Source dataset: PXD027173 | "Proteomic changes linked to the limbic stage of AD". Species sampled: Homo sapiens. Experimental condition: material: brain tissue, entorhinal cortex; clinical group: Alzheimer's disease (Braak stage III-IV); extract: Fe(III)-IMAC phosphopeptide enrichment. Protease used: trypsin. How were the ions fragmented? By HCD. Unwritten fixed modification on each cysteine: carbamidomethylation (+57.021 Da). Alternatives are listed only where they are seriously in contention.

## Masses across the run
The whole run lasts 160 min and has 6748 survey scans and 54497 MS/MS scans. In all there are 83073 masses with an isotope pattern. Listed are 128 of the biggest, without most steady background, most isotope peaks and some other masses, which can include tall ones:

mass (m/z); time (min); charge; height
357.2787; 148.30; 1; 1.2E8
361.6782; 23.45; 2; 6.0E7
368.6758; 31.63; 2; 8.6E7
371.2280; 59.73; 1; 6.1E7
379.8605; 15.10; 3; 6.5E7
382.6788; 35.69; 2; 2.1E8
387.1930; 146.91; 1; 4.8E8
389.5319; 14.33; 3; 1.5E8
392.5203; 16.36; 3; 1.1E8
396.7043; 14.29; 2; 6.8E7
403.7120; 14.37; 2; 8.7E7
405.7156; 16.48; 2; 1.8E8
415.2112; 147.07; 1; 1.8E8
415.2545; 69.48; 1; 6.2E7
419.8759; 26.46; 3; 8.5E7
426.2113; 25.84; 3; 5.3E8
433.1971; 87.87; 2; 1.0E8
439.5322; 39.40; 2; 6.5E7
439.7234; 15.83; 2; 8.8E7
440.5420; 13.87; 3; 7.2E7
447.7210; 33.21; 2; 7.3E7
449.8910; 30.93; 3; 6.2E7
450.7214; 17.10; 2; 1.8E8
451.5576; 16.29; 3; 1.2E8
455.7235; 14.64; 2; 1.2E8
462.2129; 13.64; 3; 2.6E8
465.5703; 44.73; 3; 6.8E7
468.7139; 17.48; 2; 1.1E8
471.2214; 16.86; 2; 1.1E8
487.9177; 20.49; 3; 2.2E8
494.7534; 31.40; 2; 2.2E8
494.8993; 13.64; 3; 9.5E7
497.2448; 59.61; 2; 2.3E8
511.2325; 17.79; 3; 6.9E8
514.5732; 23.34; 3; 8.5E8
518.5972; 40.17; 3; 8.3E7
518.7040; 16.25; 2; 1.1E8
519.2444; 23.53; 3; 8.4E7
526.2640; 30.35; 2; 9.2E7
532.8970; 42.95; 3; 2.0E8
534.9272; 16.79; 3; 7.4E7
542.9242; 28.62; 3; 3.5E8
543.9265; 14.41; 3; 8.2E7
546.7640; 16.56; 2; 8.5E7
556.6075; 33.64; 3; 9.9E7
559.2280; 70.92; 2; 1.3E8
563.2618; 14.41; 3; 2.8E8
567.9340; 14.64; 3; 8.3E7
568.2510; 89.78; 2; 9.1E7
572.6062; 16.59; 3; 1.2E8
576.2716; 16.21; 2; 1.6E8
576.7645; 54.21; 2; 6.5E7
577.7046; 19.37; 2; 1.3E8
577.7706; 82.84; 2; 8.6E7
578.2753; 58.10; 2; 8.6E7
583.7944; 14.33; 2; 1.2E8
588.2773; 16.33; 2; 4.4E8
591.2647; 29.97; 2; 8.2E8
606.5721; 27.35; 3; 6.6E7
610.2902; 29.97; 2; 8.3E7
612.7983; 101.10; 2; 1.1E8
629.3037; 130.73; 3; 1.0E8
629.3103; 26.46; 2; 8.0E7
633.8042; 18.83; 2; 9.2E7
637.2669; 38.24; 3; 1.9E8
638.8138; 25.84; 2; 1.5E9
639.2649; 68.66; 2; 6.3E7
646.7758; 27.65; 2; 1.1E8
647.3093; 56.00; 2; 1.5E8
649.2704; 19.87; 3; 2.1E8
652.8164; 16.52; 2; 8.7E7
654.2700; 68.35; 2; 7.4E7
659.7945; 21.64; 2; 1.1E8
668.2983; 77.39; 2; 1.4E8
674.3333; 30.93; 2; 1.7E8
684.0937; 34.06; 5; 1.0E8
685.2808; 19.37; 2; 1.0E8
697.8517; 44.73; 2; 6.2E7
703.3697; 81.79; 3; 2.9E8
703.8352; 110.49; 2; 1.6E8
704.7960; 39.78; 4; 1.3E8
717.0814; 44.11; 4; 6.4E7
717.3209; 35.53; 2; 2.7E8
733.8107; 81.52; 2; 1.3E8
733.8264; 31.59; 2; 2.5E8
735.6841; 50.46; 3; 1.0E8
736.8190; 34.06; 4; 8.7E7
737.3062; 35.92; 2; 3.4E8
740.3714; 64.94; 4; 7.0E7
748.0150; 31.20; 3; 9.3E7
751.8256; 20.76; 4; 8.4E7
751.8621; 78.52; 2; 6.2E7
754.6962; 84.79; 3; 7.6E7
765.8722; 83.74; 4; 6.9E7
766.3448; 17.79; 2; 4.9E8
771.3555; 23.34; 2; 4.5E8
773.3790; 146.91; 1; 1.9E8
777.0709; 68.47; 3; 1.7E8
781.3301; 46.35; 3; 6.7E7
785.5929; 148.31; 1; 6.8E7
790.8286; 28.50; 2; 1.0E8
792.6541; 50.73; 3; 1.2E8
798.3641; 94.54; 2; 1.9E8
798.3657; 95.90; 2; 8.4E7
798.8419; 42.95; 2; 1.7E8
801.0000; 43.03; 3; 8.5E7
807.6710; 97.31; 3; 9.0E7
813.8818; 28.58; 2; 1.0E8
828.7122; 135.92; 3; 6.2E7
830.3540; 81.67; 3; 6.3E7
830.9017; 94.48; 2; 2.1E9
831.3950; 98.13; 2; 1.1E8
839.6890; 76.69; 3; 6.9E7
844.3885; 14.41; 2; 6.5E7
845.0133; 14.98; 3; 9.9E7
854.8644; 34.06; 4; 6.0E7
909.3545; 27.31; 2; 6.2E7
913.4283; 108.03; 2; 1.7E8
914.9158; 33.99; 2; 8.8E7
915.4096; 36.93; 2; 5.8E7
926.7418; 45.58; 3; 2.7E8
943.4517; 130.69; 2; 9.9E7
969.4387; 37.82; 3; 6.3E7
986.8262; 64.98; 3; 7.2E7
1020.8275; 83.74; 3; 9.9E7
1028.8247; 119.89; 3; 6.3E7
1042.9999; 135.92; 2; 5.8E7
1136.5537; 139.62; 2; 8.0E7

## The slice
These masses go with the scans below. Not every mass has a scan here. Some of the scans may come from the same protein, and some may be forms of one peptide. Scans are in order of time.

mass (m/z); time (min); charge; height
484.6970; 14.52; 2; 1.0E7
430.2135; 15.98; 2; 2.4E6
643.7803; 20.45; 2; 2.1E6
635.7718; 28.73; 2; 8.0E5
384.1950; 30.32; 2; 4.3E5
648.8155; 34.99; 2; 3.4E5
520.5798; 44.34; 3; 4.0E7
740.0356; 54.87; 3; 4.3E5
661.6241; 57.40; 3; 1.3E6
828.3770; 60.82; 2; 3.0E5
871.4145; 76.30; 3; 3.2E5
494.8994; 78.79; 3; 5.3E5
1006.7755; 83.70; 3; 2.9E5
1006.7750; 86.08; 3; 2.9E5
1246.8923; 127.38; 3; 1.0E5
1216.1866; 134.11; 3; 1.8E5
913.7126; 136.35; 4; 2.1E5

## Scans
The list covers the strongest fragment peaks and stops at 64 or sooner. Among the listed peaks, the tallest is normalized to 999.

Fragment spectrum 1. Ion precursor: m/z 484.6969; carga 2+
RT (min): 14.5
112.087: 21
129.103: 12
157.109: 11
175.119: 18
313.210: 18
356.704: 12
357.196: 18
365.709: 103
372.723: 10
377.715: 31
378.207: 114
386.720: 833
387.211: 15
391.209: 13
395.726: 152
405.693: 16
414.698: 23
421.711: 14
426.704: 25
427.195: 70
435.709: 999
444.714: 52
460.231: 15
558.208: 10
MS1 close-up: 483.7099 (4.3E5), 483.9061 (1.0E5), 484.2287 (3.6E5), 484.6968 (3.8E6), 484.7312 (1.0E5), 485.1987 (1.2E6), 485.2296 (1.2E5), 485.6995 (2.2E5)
Putative peptide: unidentified

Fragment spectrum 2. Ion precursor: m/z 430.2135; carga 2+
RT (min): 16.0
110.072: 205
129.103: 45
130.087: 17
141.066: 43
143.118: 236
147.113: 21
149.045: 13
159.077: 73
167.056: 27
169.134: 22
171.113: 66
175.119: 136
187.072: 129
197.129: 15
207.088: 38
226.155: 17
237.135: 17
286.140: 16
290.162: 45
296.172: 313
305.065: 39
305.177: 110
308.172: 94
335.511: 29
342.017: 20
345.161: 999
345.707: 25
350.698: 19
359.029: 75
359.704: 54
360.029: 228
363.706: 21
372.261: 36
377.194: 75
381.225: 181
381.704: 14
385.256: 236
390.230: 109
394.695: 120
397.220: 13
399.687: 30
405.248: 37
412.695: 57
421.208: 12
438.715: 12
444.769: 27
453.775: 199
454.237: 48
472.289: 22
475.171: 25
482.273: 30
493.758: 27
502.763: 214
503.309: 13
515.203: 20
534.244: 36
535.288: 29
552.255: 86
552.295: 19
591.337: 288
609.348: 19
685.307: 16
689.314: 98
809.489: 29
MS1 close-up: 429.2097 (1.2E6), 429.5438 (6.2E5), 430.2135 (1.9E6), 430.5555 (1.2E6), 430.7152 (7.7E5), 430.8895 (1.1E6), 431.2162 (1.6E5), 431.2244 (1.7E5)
Putative peptide: AVHS(+79.97)PIR (near certain)
Protein: [F-actin]-monooxygenase MICAL3 (MICAL3, Q7RTP6)
Fragment assignments:
  175.119 y1
  385.256 y3
  552.255 y4
  689.314 y5
  345.161 y5++
  394.695 y6++
  171.113 b2
  308.172 b3
  475.171 b4
  685.307 b6
  534.244 y4-H2O
  591.337 y5-H3PO4
  296.172 y5-H3PO4++
  345.707 y6-H3PO4++
  290.162 b3-H2O
  377.194 b4-H3PO4
  143.118 a2
  381.225 p-H3PO4++
  421.208 p-H2O++
  237.135 int VH
  305.065 int HS(+79.97)
  515.203 int HS(+79.97)PI
  110.072 immonium H

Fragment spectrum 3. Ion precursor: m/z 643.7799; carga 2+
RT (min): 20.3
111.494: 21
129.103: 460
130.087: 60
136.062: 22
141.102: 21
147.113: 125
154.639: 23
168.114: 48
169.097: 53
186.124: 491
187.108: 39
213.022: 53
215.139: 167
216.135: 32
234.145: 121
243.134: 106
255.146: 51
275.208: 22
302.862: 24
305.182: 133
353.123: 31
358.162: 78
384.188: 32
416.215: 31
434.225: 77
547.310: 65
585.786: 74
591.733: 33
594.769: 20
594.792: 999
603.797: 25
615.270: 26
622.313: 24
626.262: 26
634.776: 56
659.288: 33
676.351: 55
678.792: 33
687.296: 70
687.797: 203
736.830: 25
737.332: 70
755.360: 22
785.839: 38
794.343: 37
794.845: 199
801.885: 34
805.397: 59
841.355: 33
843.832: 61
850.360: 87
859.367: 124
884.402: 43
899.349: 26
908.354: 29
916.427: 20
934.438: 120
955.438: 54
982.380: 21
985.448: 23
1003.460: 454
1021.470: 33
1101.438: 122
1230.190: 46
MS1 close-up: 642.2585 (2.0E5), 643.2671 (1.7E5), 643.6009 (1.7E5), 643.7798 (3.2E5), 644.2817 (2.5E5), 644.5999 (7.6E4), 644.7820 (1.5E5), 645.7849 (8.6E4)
Putative peptide: GKS(+79.97)EEELEASK (near certain)
Protein: [F-actin]-monooxygenase MICAL3 (MICAL3, Q7RTP6)
Fragment assignments:
  147.113 y1
  234.145 y2
  305.182 y3
  434.225 y4
  547.310 y5
  676.351 y6
  805.397 y7
  934.438 y8
  1101.438 y9
  615.270 y10++
  186.124 b2
  353.123 b3
  982.380 b8
  129.103 y1-H2O
  130.087 y1-NH3
  216.135 y2-H2O
  416.215 y4-H2O
  916.427 y8-H2O
  1003.460 y9-H3PO4
  168.114 b2-H2O
  169.097 b2-NH3
  255.146 b3-H3PO4
  384.188 b4-H3PO4
  755.360 b7-H3PO4
  884.402 b8-H3PO4
  955.438 b9-H3PO4
  594.792 p-H3PO4++
  634.776 p-H2O++
  215.139 int EL-CO
  243.134 int EL

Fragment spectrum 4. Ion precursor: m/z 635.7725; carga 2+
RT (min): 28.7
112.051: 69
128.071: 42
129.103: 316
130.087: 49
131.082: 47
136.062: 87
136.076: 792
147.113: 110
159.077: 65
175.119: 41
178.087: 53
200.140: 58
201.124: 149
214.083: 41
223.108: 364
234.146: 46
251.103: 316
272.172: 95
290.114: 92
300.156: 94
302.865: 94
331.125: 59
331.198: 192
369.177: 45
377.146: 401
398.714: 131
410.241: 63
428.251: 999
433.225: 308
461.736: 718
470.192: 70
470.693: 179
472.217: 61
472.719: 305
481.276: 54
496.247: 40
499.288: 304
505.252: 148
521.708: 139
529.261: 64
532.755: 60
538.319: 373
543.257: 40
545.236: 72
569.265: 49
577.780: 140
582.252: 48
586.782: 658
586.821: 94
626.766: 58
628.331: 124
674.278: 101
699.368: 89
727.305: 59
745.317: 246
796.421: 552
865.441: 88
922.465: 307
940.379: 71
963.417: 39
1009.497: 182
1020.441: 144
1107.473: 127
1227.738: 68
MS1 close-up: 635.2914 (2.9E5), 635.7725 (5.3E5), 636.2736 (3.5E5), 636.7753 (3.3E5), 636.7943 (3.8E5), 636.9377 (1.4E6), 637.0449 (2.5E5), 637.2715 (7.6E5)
Putative peptide: YSGS(+79.97)PAEAPPSK (near certain)
Protein: RalBP1-associated Eps domain-containing protein 1 (REPS1, Q96D71)
Fragment assignments:
  147.113 y1
  234.146 y2
  331.198 y3
  428.251 y4
  499.288 y5
  628.331 y6
  699.368 y7
  796.421 y8
  398.714 y8++
  963.417 y9
  1020.441 y10
  1107.473 y11
  251.103 b2
  129.103 y1-H2O
  130.087 y1-NH3
  410.241 y4-H2O
  481.276 y5-H2O
  865.441 y9-H3PO4
  433.225 y9-H3PO4++
  922.465 y10-H3PO4
  461.736 y10-H3PO4++
  1009.497 y11-H3PO4
  505.252 y11-H3PO4++
  290.114 b3-H2O
  377.146 b4-H3PO4
  545.236 b6-H3PO4
  674.278 b7-H3PO4
  745.317 b8-H3PO4
  223.108 a2
  586.782 p-H3PO4++
  626.766 p-H2O++
  369.177 int PAEA
  136.076 immonium Y

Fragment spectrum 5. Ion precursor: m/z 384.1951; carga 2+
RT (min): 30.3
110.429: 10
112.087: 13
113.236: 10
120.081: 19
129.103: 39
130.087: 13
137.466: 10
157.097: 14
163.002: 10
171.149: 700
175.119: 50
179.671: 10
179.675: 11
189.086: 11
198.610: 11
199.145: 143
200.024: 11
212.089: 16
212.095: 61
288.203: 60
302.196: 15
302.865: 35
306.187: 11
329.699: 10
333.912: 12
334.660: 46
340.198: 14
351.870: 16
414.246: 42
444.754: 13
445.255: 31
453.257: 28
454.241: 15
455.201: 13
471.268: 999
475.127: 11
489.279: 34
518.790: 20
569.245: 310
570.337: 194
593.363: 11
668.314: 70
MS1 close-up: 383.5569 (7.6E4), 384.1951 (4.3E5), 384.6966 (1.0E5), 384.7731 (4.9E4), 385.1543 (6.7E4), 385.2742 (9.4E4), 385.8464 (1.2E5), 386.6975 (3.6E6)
Putative peptide: VVGGS(+79.97)LR (near certain)
Protein: Tyrosine-protein phosphatase non-receptor type 1 (PTPN1, P18031)
Fragment assignments:
  175.119 y1
  288.203 y2
  455.201 y3
  569.245 y5
  668.314 y6
  334.660 y6++
  199.145 b2
  414.246 y4-H3PO4
  471.268 y5-H3PO4
  570.337 y6-H3PO4
  171.149 a2
  129.103 int VG-CO
  157.097 int VG
  112.087 immonium R-NH3

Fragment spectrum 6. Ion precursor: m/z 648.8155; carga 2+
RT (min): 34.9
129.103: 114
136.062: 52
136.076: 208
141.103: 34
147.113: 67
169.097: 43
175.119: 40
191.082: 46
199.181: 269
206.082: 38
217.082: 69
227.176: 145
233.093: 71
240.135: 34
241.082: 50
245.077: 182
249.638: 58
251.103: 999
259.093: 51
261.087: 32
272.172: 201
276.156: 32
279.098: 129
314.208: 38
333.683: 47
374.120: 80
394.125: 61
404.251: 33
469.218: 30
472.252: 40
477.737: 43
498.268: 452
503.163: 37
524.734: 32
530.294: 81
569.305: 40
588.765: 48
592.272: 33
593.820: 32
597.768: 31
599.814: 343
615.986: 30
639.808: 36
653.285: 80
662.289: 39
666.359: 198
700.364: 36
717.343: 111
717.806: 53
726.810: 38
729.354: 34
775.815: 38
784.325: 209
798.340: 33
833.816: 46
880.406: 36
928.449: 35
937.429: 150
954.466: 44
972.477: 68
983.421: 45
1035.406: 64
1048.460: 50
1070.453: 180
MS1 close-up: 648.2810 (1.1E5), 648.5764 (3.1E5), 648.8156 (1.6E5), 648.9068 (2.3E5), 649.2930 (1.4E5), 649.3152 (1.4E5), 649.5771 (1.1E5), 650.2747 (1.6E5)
Putative peptide: LLSGQTS(+79.97)PTNAK (toss-up); LLSGQT(+79.97)SPTNAK (long shot)
Too few site-determining ions to place the modification firmly.
Protein: BLOC-1-related complex subunit 5 (BORCS5, Q969J3)
Fragment assignments (first sequence):
  147.113 y1
  530.294 y5
  798.340 y7
  983.421 y9
  1070.453 y10
  592.272 y11++
  227.176 b2
  314.208 b3
  129.103 y1-H2O
  700.364 y7-H3PO4
  972.477 y10-H3PO4
  199.181 a2
  639.808 p-H2O++

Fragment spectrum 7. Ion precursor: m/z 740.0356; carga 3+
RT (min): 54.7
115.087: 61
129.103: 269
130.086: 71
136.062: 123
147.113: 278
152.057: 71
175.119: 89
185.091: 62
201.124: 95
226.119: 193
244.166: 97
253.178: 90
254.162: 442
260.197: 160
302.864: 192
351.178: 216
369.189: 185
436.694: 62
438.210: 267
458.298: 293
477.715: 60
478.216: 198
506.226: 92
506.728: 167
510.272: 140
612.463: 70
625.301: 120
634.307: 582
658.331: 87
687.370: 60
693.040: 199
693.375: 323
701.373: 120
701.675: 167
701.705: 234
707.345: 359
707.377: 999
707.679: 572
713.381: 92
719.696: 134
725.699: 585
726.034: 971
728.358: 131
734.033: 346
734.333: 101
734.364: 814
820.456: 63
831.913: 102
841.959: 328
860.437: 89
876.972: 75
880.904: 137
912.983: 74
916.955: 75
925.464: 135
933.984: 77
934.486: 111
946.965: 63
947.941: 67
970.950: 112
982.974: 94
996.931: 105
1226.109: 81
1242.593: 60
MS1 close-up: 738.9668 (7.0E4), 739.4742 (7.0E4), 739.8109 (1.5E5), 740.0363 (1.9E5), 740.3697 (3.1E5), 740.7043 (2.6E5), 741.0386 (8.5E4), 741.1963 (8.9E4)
Putative peptide: RPDS(+79.97)PTRPTLRGSEEPTLK via the M+1 peak (likely)
Protein: [F-actin]-monooxygenase MICAL3 (MICAL3, Q7RTP6), if the peptide is right
Fragment assignments:
  147.113 y1
  260.197 y2
  458.298 y4
  860.437 y8
  254.162 b2
  369.189 b3
  129.103 y1-H2O
  130.086 y1-NH3
  351.178 b3-H2O
  438.210 b4-H3PO4
  436.694 b7-H2O++
  970.950 b17-NH3++
  734.033 p-NH3+++
  734.364 p-NH3+++ isotope

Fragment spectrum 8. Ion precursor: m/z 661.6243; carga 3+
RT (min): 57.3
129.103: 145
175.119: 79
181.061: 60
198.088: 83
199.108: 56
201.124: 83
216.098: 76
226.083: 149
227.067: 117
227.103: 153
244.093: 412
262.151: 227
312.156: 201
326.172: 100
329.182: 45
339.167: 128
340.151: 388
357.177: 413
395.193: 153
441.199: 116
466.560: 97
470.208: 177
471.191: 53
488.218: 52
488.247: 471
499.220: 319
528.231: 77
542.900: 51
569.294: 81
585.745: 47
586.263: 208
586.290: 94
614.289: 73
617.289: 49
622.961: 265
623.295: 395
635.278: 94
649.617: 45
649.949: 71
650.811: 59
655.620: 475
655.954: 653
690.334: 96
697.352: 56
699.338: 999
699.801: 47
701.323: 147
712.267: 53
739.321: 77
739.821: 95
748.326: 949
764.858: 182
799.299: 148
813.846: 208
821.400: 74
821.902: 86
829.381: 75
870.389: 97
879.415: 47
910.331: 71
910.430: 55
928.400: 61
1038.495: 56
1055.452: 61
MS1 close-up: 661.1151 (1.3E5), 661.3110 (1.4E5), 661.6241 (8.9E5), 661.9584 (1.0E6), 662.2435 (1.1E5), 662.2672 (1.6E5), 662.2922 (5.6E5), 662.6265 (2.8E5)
Putative peptide: QDIMPEVDKQSGS(+79.97)PESR (near certain)
Protein: Isoform 2 of Nuclear receptor coactivator 7 (NCOA7, Q8NI08-2) (or a close relative)
Fragment assignments:
  175.119 y1
  262.151 y2
  488.247 y4
  712.267 y6
  799.299 y7
  1055.452 y9
  528.231 y9++
  585.745 y10++
  635.278 y11++
  699.801 y12++
  748.326 y13++
  813.846 y14++
  542.900 y14+++
  870.389 y15++
  244.093 b2
  357.177 b3
  488.218 b4
  614.289 y6-H3PO4
  701.323 y7-H3PO4
  829.381 y8-H3PO4
  910.331 y8-NH3
  586.290 y11-H3PO4++
  650.811 y12-H3PO4++
  699.338 y13-H3PO4++
  739.321 y13-H2O++
  764.858 y14-H3PO4++
  821.400 y15-H3PO4++
  226.083 b2-H2O
  227.067 b2-NH3
  339.167 b3-H2O
  340.151 b3-NH3
  470.208 b4-H2O
  471.191 b4-NH3
  1038.495 b9-H2O
  216.098 a2
  329.182 a3
  655.620 p-H2O+++
  655.954 p-NH3+++
  199.108 int PE-CO
  227.103 int PE
  326.172 int PEV
  441.199 int PEVD
  569.294 int PEVDK
  697.352 int PEVDKQ
  739.821 y13-H2O++ isotope
  821.902 y15-H3PO4++ isotope

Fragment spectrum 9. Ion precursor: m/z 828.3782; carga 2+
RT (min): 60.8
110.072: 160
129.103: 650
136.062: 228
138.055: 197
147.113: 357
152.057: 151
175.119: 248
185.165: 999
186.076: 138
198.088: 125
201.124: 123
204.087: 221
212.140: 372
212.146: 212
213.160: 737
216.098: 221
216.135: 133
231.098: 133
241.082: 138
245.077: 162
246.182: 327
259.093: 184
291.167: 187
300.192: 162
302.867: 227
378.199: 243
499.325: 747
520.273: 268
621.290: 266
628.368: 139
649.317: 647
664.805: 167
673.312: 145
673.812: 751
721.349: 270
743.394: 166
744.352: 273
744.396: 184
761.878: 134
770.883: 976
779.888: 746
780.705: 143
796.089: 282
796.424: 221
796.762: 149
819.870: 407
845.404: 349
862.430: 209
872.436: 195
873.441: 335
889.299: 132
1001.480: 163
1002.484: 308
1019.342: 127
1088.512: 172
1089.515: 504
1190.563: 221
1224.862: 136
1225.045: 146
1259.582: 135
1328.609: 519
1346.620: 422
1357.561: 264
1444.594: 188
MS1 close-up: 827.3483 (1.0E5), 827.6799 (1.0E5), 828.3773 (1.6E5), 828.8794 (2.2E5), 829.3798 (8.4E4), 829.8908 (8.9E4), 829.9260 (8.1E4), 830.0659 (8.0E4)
Putative peptide: VLSS(+79.97)TSEEDEPGVVK (likely); VLSST(+79.97)SEEDEPGVVK (long shot)
Too few site-determining ions to place the modification firmly.
Protein: Isoform 2 of Nuclear receptor coactivator 7 (NCOA7, Q8NI08-2) (or a close relative)
Fragment assignments (first sequence):
  147.113 y1
  246.182 y2
  499.325 y5
  628.368 y6
  743.394 y7
  872.436 y8
  1001.480 y9
  1088.512 y10
  213.160 b2
  300.192 b3
  129.103 y1-H2O
  673.312 y13-H3PO4++
  185.165 a2
  819.870 p-NH3++

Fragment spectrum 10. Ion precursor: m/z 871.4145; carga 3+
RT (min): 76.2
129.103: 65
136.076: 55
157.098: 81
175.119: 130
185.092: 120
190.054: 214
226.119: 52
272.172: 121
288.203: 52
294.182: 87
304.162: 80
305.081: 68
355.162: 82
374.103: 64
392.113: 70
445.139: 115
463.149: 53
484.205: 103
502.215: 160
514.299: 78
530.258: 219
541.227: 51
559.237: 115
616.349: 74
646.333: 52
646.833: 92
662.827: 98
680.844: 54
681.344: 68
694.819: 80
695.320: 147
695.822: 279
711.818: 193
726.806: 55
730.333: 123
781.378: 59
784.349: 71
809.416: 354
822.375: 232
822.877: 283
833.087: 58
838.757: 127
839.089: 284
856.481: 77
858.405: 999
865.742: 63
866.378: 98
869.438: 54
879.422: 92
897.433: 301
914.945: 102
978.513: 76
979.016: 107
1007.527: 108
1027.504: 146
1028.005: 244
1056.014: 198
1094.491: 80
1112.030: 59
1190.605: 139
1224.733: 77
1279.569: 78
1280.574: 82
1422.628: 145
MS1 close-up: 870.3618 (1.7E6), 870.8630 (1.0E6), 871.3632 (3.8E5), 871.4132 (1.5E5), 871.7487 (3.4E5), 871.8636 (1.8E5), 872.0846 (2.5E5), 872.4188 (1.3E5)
Putative peptide: SPSTEGPQLPPVPAATQEKS(+79.97)PEER (likely); SPSTEGPQLPPVPAAT(+79.97)QEKSPEER (long shot)
Too few site-determining ions to place the modification firmly.
Protein: [F-actin]-monooxygenase MICAL3 (MICAL3, Q7RTP6)
Fragment assignments (first sequence):
  175.119 y1
  304.162 y2
  530.258 y4
  1422.628 y12
  711.818 y12++
  858.405 y15++
  914.945 y16++
  1027.504 y18++
  1056.014 y19++
  185.092 b2
  502.215 b5
  559.237 b6
  784.349 b8
  897.433 b9
  1190.605 b12
  662.827 y12-H3PO4++
  809.416 y15-H3PO4++
  978.513 y18-H3PO4++
  1112.030 y20-NH3++
  355.162 b4-H2O
  484.205 b5-H2O
  541.227 b6-H2O
  879.422 b9-H2O
  157.098 a2
  869.438 a9
  838.757 p-H3PO4+++
  865.742 p-NH3+++
  226.119 int PQ
  294.182 int PPV
  839.089 p-H3PO4+++ isotope
  979.016 y18-H3PO4++ isotope
  1028.005 y18++ isotope

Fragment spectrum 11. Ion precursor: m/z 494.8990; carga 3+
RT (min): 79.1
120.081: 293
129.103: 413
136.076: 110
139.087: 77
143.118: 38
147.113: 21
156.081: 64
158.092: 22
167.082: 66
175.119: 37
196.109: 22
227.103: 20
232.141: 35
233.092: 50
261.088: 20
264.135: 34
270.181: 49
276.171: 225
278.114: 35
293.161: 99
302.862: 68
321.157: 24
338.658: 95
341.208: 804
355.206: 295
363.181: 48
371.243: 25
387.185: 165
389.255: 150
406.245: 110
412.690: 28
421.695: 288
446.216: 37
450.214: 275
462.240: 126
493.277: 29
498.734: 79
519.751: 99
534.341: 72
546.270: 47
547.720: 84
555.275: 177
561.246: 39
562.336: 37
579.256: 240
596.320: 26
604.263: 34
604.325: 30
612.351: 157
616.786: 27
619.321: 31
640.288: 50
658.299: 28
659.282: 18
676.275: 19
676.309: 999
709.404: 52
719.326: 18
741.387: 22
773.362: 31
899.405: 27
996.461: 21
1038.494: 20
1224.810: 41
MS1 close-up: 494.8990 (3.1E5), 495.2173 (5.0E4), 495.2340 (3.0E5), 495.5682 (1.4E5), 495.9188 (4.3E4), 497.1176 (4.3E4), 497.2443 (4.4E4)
Putative peptide: FKIPGS(+79.97)PPESMGR (near certain)
Protein: Rab GDP dissociation inhibitor beta (GDI2, P50395)
Fragment assignments:
  175.119 y1
  232.141 y2
  363.181 y3
  450.214 y4
  579.256 y5
  676.309 y6
  338.658 y6++
  773.362 y7
  387.185 y7++
  547.720 y10++
  604.263 y11++
  276.171 b2
  389.255 b3
  158.092 y1-NH3
  561.246 y5-H2O
  658.299 y6-H2O
  659.282 y6-NH3
  421.695 y8-H3PO4++
  899.405 y9-H3PO4
  996.461 y10-H3PO4
  498.734 y10-H3PO4++
  555.275 y11-H3PO4++
  619.321 y12-H3PO4++
  371.243 b3-H2O
  612.351 b6-H3PO4
  709.404 b7-H3PO4
  355.206 b7-H3PO4++
  462.240 p-H3PO4+++
  227.103 int PE
  120.081 immonium F

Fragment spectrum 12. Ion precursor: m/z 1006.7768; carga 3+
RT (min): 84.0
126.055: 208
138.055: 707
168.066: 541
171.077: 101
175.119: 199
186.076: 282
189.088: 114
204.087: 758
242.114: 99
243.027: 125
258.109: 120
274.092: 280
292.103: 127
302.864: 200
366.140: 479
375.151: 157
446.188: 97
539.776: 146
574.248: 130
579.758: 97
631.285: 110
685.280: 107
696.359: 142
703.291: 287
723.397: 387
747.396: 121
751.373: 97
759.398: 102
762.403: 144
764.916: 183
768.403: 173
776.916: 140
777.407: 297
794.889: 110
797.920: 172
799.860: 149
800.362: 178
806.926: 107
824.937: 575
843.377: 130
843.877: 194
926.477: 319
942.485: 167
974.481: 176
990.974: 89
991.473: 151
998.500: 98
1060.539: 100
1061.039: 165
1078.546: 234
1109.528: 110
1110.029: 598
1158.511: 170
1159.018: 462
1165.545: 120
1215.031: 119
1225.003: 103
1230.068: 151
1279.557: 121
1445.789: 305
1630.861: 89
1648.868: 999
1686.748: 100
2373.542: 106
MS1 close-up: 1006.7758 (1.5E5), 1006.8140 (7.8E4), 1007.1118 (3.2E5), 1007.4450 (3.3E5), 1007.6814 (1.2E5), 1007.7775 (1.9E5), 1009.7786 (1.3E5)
Putative peptide: TSADAQEPAS(+79.97)PVVSPQQS(+79.97)PPTSPHTWR (very likely)
Protein: RalBP1-associated Eps domain-containing protein 1 (REPS1, Q96D71)
Fragment assignments:
  175.119 y1
  696.359 y5
  1078.546 y9
  539.776 y9++
  799.860 y13++
  843.377 y14++
  990.974 y17++
  1158.511 y20++
  189.088 b2
  375.151 b4
  446.188 b5
  574.248 b6
  703.291 b7
  1060.539 y9-H2O
  1109.528 y20-H3PO4++
  171.077 b2-H2O
  242.114 b3-H2O
  685.280 b7-H2O
  800.362 y13++ isotope
  843.877 y14++ isotope
  991.473 y17++ isotope
  1159.018 y20++ isotope

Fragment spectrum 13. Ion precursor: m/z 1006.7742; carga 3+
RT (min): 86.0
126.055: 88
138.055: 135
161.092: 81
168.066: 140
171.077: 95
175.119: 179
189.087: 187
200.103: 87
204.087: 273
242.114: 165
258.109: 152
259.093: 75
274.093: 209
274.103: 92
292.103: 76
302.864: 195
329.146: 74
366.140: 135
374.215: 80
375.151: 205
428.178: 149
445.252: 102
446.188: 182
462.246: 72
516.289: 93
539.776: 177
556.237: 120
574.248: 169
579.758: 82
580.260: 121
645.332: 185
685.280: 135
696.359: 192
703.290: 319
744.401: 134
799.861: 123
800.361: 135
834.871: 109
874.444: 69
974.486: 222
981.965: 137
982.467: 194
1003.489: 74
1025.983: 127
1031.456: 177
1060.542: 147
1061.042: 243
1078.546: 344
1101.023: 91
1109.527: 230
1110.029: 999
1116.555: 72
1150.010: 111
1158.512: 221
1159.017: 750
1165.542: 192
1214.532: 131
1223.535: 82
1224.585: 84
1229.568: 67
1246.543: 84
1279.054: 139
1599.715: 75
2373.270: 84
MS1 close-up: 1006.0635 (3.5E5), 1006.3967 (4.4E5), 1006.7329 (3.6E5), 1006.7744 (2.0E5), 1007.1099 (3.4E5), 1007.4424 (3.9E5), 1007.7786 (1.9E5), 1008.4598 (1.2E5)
The same precursor as scan 12, but 2 min later. A modification may sit on another residue here, which would move the fragments between the two sites. The peaks in common include that scan's b6, b7, y1, y5, y9, y9++, y13++ and y20++.
Putative peptide: TSADAQEPASPVVS(+79.97)PQQS(+79.97)PPTSPHTWR (likely); TSADAQEPASPVVS(+79.97)PQQSPPTS(+79.97)PHTWR (long shot)
Too few site-determining ions to place the modification firmly.
Protein: RalBP1-associated Eps domain-containing protein 1 (REPS1, Q96D71), if the peptide is right
Fragment assignments (first sequence):
  175.119 y1
  462.246 y3
  696.359 y5
  1078.546 y9
  539.776 y9++
  799.861 y13++
  1158.512 y20++
  189.087 b2
  375.151 b4
  446.188 b5
  574.248 b6
  703.290 b7
  1060.542 y9-H2O
  981.965 y17-H3PO4++
  1109.527 y20-H3PO4++
  1150.010 y20-NH3++
  1214.532 y21-NH3++
  171.077 b2-H2O
  242.114 b3-H2O
  428.178 b5-H2O
  556.237 b6-H2O
  685.280 b7-H2O
  161.092 a2
  258.109 int ADA
  274.103 int SAD
  329.146 int AQE
  366.140 int VVS(+79.97)
  800.361 y13++ isotope
  982.467 y17-H3PO4++ isotope

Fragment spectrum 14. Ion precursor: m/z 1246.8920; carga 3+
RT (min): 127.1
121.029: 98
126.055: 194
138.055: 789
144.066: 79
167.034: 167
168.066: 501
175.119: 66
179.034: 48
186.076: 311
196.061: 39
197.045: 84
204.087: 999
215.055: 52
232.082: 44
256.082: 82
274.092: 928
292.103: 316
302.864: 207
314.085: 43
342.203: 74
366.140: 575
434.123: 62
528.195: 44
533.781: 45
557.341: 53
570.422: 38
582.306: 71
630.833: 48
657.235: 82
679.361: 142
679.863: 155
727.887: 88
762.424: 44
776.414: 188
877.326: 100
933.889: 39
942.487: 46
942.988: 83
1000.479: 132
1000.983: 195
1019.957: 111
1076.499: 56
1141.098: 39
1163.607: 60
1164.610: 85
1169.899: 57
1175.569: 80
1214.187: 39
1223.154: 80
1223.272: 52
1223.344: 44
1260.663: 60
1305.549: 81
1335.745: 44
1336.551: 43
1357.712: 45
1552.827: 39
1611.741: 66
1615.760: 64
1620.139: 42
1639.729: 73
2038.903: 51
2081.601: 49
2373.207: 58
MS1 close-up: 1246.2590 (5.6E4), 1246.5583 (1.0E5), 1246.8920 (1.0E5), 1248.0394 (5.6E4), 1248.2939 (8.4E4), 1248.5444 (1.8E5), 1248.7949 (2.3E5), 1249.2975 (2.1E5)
Putative peptide: TLGS(+79.97)QSFNTSDSAM(+15.99)LTPPSS(+79.97)PPPPPPPGEEPATLR via the M+2 peak (long shot); T(+79.97)LGSQSFNTSDSAM(+15.99)LTPPSS(+79.97)PPPPPPPGEEPATLR via the M+2 peak (long shot); TLGSQS(+79.97)FNTSDSAM(+15.99)LTPPSS(+79.97)PPPPPPPGEEPATLR via the M+2 peak (long shot); TLGS(+79.97)QSFNTSDSAM(+15.99)LTPPS(+79.97)SPPPPPPPGEEPATLR via the M+2 peak (long shot)
Too few site-determining ions to place the modification firmly.
Protein: [F-actin]-monooxygenase MICAL3 (MICAL3, Q7RTP6), if the peptide is right
Fragment assignments (first sequence):
  175.119 y1
  557.341 y5
  533.781 y10++
  1163.607 y11
  582.306 y11++
  1260.663 y12
  630.833 y12++
  1357.712 y13
  679.361 y13++
  727.887 y14++
  776.414 y15++
  1000.479 y19++
  1639.729 b16-H3PO4
  679.863 y13++ isotope
  1000.983 y19++ isotope
  1164.610 y11 isotope

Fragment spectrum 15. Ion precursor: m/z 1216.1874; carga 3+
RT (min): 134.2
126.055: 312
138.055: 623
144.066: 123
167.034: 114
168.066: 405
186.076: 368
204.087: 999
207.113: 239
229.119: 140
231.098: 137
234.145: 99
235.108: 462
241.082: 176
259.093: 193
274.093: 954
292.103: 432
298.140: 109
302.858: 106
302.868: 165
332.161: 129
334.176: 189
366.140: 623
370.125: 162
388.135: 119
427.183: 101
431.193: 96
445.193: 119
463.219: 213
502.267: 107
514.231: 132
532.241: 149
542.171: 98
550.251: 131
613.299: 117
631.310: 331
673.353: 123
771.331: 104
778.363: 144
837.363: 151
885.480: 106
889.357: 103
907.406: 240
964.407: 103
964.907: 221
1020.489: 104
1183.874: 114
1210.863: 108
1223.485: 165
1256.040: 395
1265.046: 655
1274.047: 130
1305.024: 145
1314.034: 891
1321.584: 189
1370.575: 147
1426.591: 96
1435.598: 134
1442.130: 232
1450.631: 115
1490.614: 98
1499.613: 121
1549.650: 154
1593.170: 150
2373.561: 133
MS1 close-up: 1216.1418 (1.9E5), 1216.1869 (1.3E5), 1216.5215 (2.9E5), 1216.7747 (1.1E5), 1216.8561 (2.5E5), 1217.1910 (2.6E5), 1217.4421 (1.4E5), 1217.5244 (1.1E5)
Putative peptide: SFVESVEEIPFADDVEDTYDDKTEDSS(+79.97)LQEK (toss-up); SFVESVEEIPFADDVEDTYDDKTEDS(+79.97)SLQEK (toss-up)
Too few site-determining ions to place the modification firmly.
Protein: [F-actin]-monooxygenase MICAL3 (MICAL3, Q7RTP6)
Fragment assignments (first sequence):
  771.331 y6
  1314.034 y22++
  1370.575 y23++
  1499.613 y25++
  235.108 b2
  334.176 b3
  463.219 b4
  550.251 b5
  778.363 b7
  907.406 b8
  1020.489 b9
  673.353 y6-H3PO4
  1265.046 y22-H3PO4++
  1305.024 y22-H2O++
  1321.584 y23-H3PO4++
  1426.591 y24-NH3++
  1450.631 y25-H3PO4++
  1490.614 y25-H2O++
  532.241 b5-H2O
  631.310 b6-H2O
  207.113 a2
  431.193 int PFAD
  445.193 int ESVE

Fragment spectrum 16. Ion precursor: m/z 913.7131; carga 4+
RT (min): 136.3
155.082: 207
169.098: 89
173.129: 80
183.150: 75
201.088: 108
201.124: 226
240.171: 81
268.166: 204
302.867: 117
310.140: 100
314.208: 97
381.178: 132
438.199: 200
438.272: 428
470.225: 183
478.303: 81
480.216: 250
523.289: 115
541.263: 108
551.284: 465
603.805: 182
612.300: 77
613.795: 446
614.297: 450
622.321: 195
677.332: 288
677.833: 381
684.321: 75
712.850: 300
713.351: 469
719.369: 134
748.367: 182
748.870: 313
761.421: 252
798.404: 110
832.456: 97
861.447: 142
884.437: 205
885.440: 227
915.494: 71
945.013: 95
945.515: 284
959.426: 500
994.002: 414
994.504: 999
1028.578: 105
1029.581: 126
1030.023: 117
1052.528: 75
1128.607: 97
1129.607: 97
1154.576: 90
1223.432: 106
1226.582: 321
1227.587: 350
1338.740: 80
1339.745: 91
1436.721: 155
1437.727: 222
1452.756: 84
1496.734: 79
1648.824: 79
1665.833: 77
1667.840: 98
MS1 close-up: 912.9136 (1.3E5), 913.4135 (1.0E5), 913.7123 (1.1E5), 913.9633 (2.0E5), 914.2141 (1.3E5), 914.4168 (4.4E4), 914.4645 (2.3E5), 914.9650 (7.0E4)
Putative peptide: TVLGPDTAEPATAEAAVAPPDAGLPLPGLPAEGS(+79.97)PPPK (toss-up)
Protein: A-kinase anchor protein 1, mitochondrial (AKAP1, Q92667), if the peptide is right
Fragment assignments:
  438.272 y4
  959.426 y9
  480.216 y9++
  1226.582 y12
  613.795 y12++
  1436.721 y14
  994.002 y20++
  201.124 b2
  314.208 b3
  884.437 b9
  1052.528 b11
  1665.833 b18
  861.447 y9-H3PO4
  1128.607 y12-H3PO4
  1338.740 y14-H3PO4
  945.013 y20-H3PO4++
  173.129 a2
  268.166 int LGP
  310.140 int PPD
  381.178 int APPD
  438.199 int PPDAG
  470.225 int PATAE
  478.303 int PLPGL
  541.263 int PATAEA
  551.284 int PPDAGL
  614.297 y12++ isotope
  885.440 b9 isotope
  1129.607 y12-H3PO4 isotope
  1227.587 y12 isotope
  1339.745 y14-H3PO4 isotope
  1437.727 y14 isotope

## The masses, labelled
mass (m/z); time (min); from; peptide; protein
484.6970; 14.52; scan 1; no label; -
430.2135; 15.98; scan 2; AVHS(+79.97)PIR; MICAL3
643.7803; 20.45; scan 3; GKS(+79.97)EEELEASK; MICAL3
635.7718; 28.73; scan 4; YSGS(+79.97)PAEAPPSK; REPS1
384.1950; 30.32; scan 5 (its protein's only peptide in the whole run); VVGGS(+79.97)LR; PTPN1 (rests on one peptide)
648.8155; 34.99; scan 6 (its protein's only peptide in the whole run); LLSGQTS(+79.97)PTNAK (site uncertain); BORCS5 (rests on one peptide)
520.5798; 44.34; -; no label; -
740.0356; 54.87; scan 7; RPDS(+79.97)PTRPTLRGSEEPTLK via the M+1 peak (uncertain); MICAL3, if the peptide is right
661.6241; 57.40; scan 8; QDIMPEVDKQSGS(+79.97)PESR; NCOA7 (or a close relative)
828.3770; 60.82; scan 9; VLSS(+79.97)TSEEDEPGVVK (site uncertain); NCOA7 (or a close relative)
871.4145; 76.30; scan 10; SPSTEGPQLPPVPAATQEKS(+79.97)PEER (site uncertain); MICAL3
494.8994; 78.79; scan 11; FKIPGS(+79.97)PPESMGR; GDI2
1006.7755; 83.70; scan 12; TSADAQEPAS(+79.97)PVVSPQQS(+79.97)PPTSPHTWR; REPS1
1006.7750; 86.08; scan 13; TSADAQEPASPVVS(+79.97)PQQS(+79.97)PPTSPHTWR (uncertain); REPS1, if the peptide is right
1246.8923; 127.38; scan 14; TLGS(+79.97)QSFNTSDSAM(+15.99)LTPPSS(+79.97)PPPPPPPGEEPATLR via the M+2 peak (only a guess); MICAL3, if the peptide is right
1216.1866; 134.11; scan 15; SFVESVEEIPFADDVEDTYDDKTEDSS(+79.97)LQEK (site uncertain); MICAL3
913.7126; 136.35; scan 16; TVLGPDTAEPATAEAAVAPPDAGLPLPGLPAEGS(+79.97)PPPK (uncertain); AKAP1, if the peptide is right

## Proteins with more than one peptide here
- Scans 2, 3, 10 and 15: 4 peptides of [F-actin]-monooxygenase MICAL3 (MICAL3, Q7RTP6). These scans cover residues 975-985, 1173-1196, 1218-1224 and 1512-1542 of its 2002 residues. Scans 7 and 14 may belong here too.
- Scans 4 and 12: 2 peptides of RalBP1-associated Eps domain-containing protein 1 (REPS1, Q96D71). These scans cover residues 153-179 and 389-400 of its 796 residues. Scan 13 may belong here too.
- Scans 8 and 9: 2 peptides of Isoform 2 of Nuclear receptor coactivator 7 (NCOA7, Q8NI08-2). These scans cover residues 206-220 and 479-495 of its 931 residues. Each could also come from a close relative.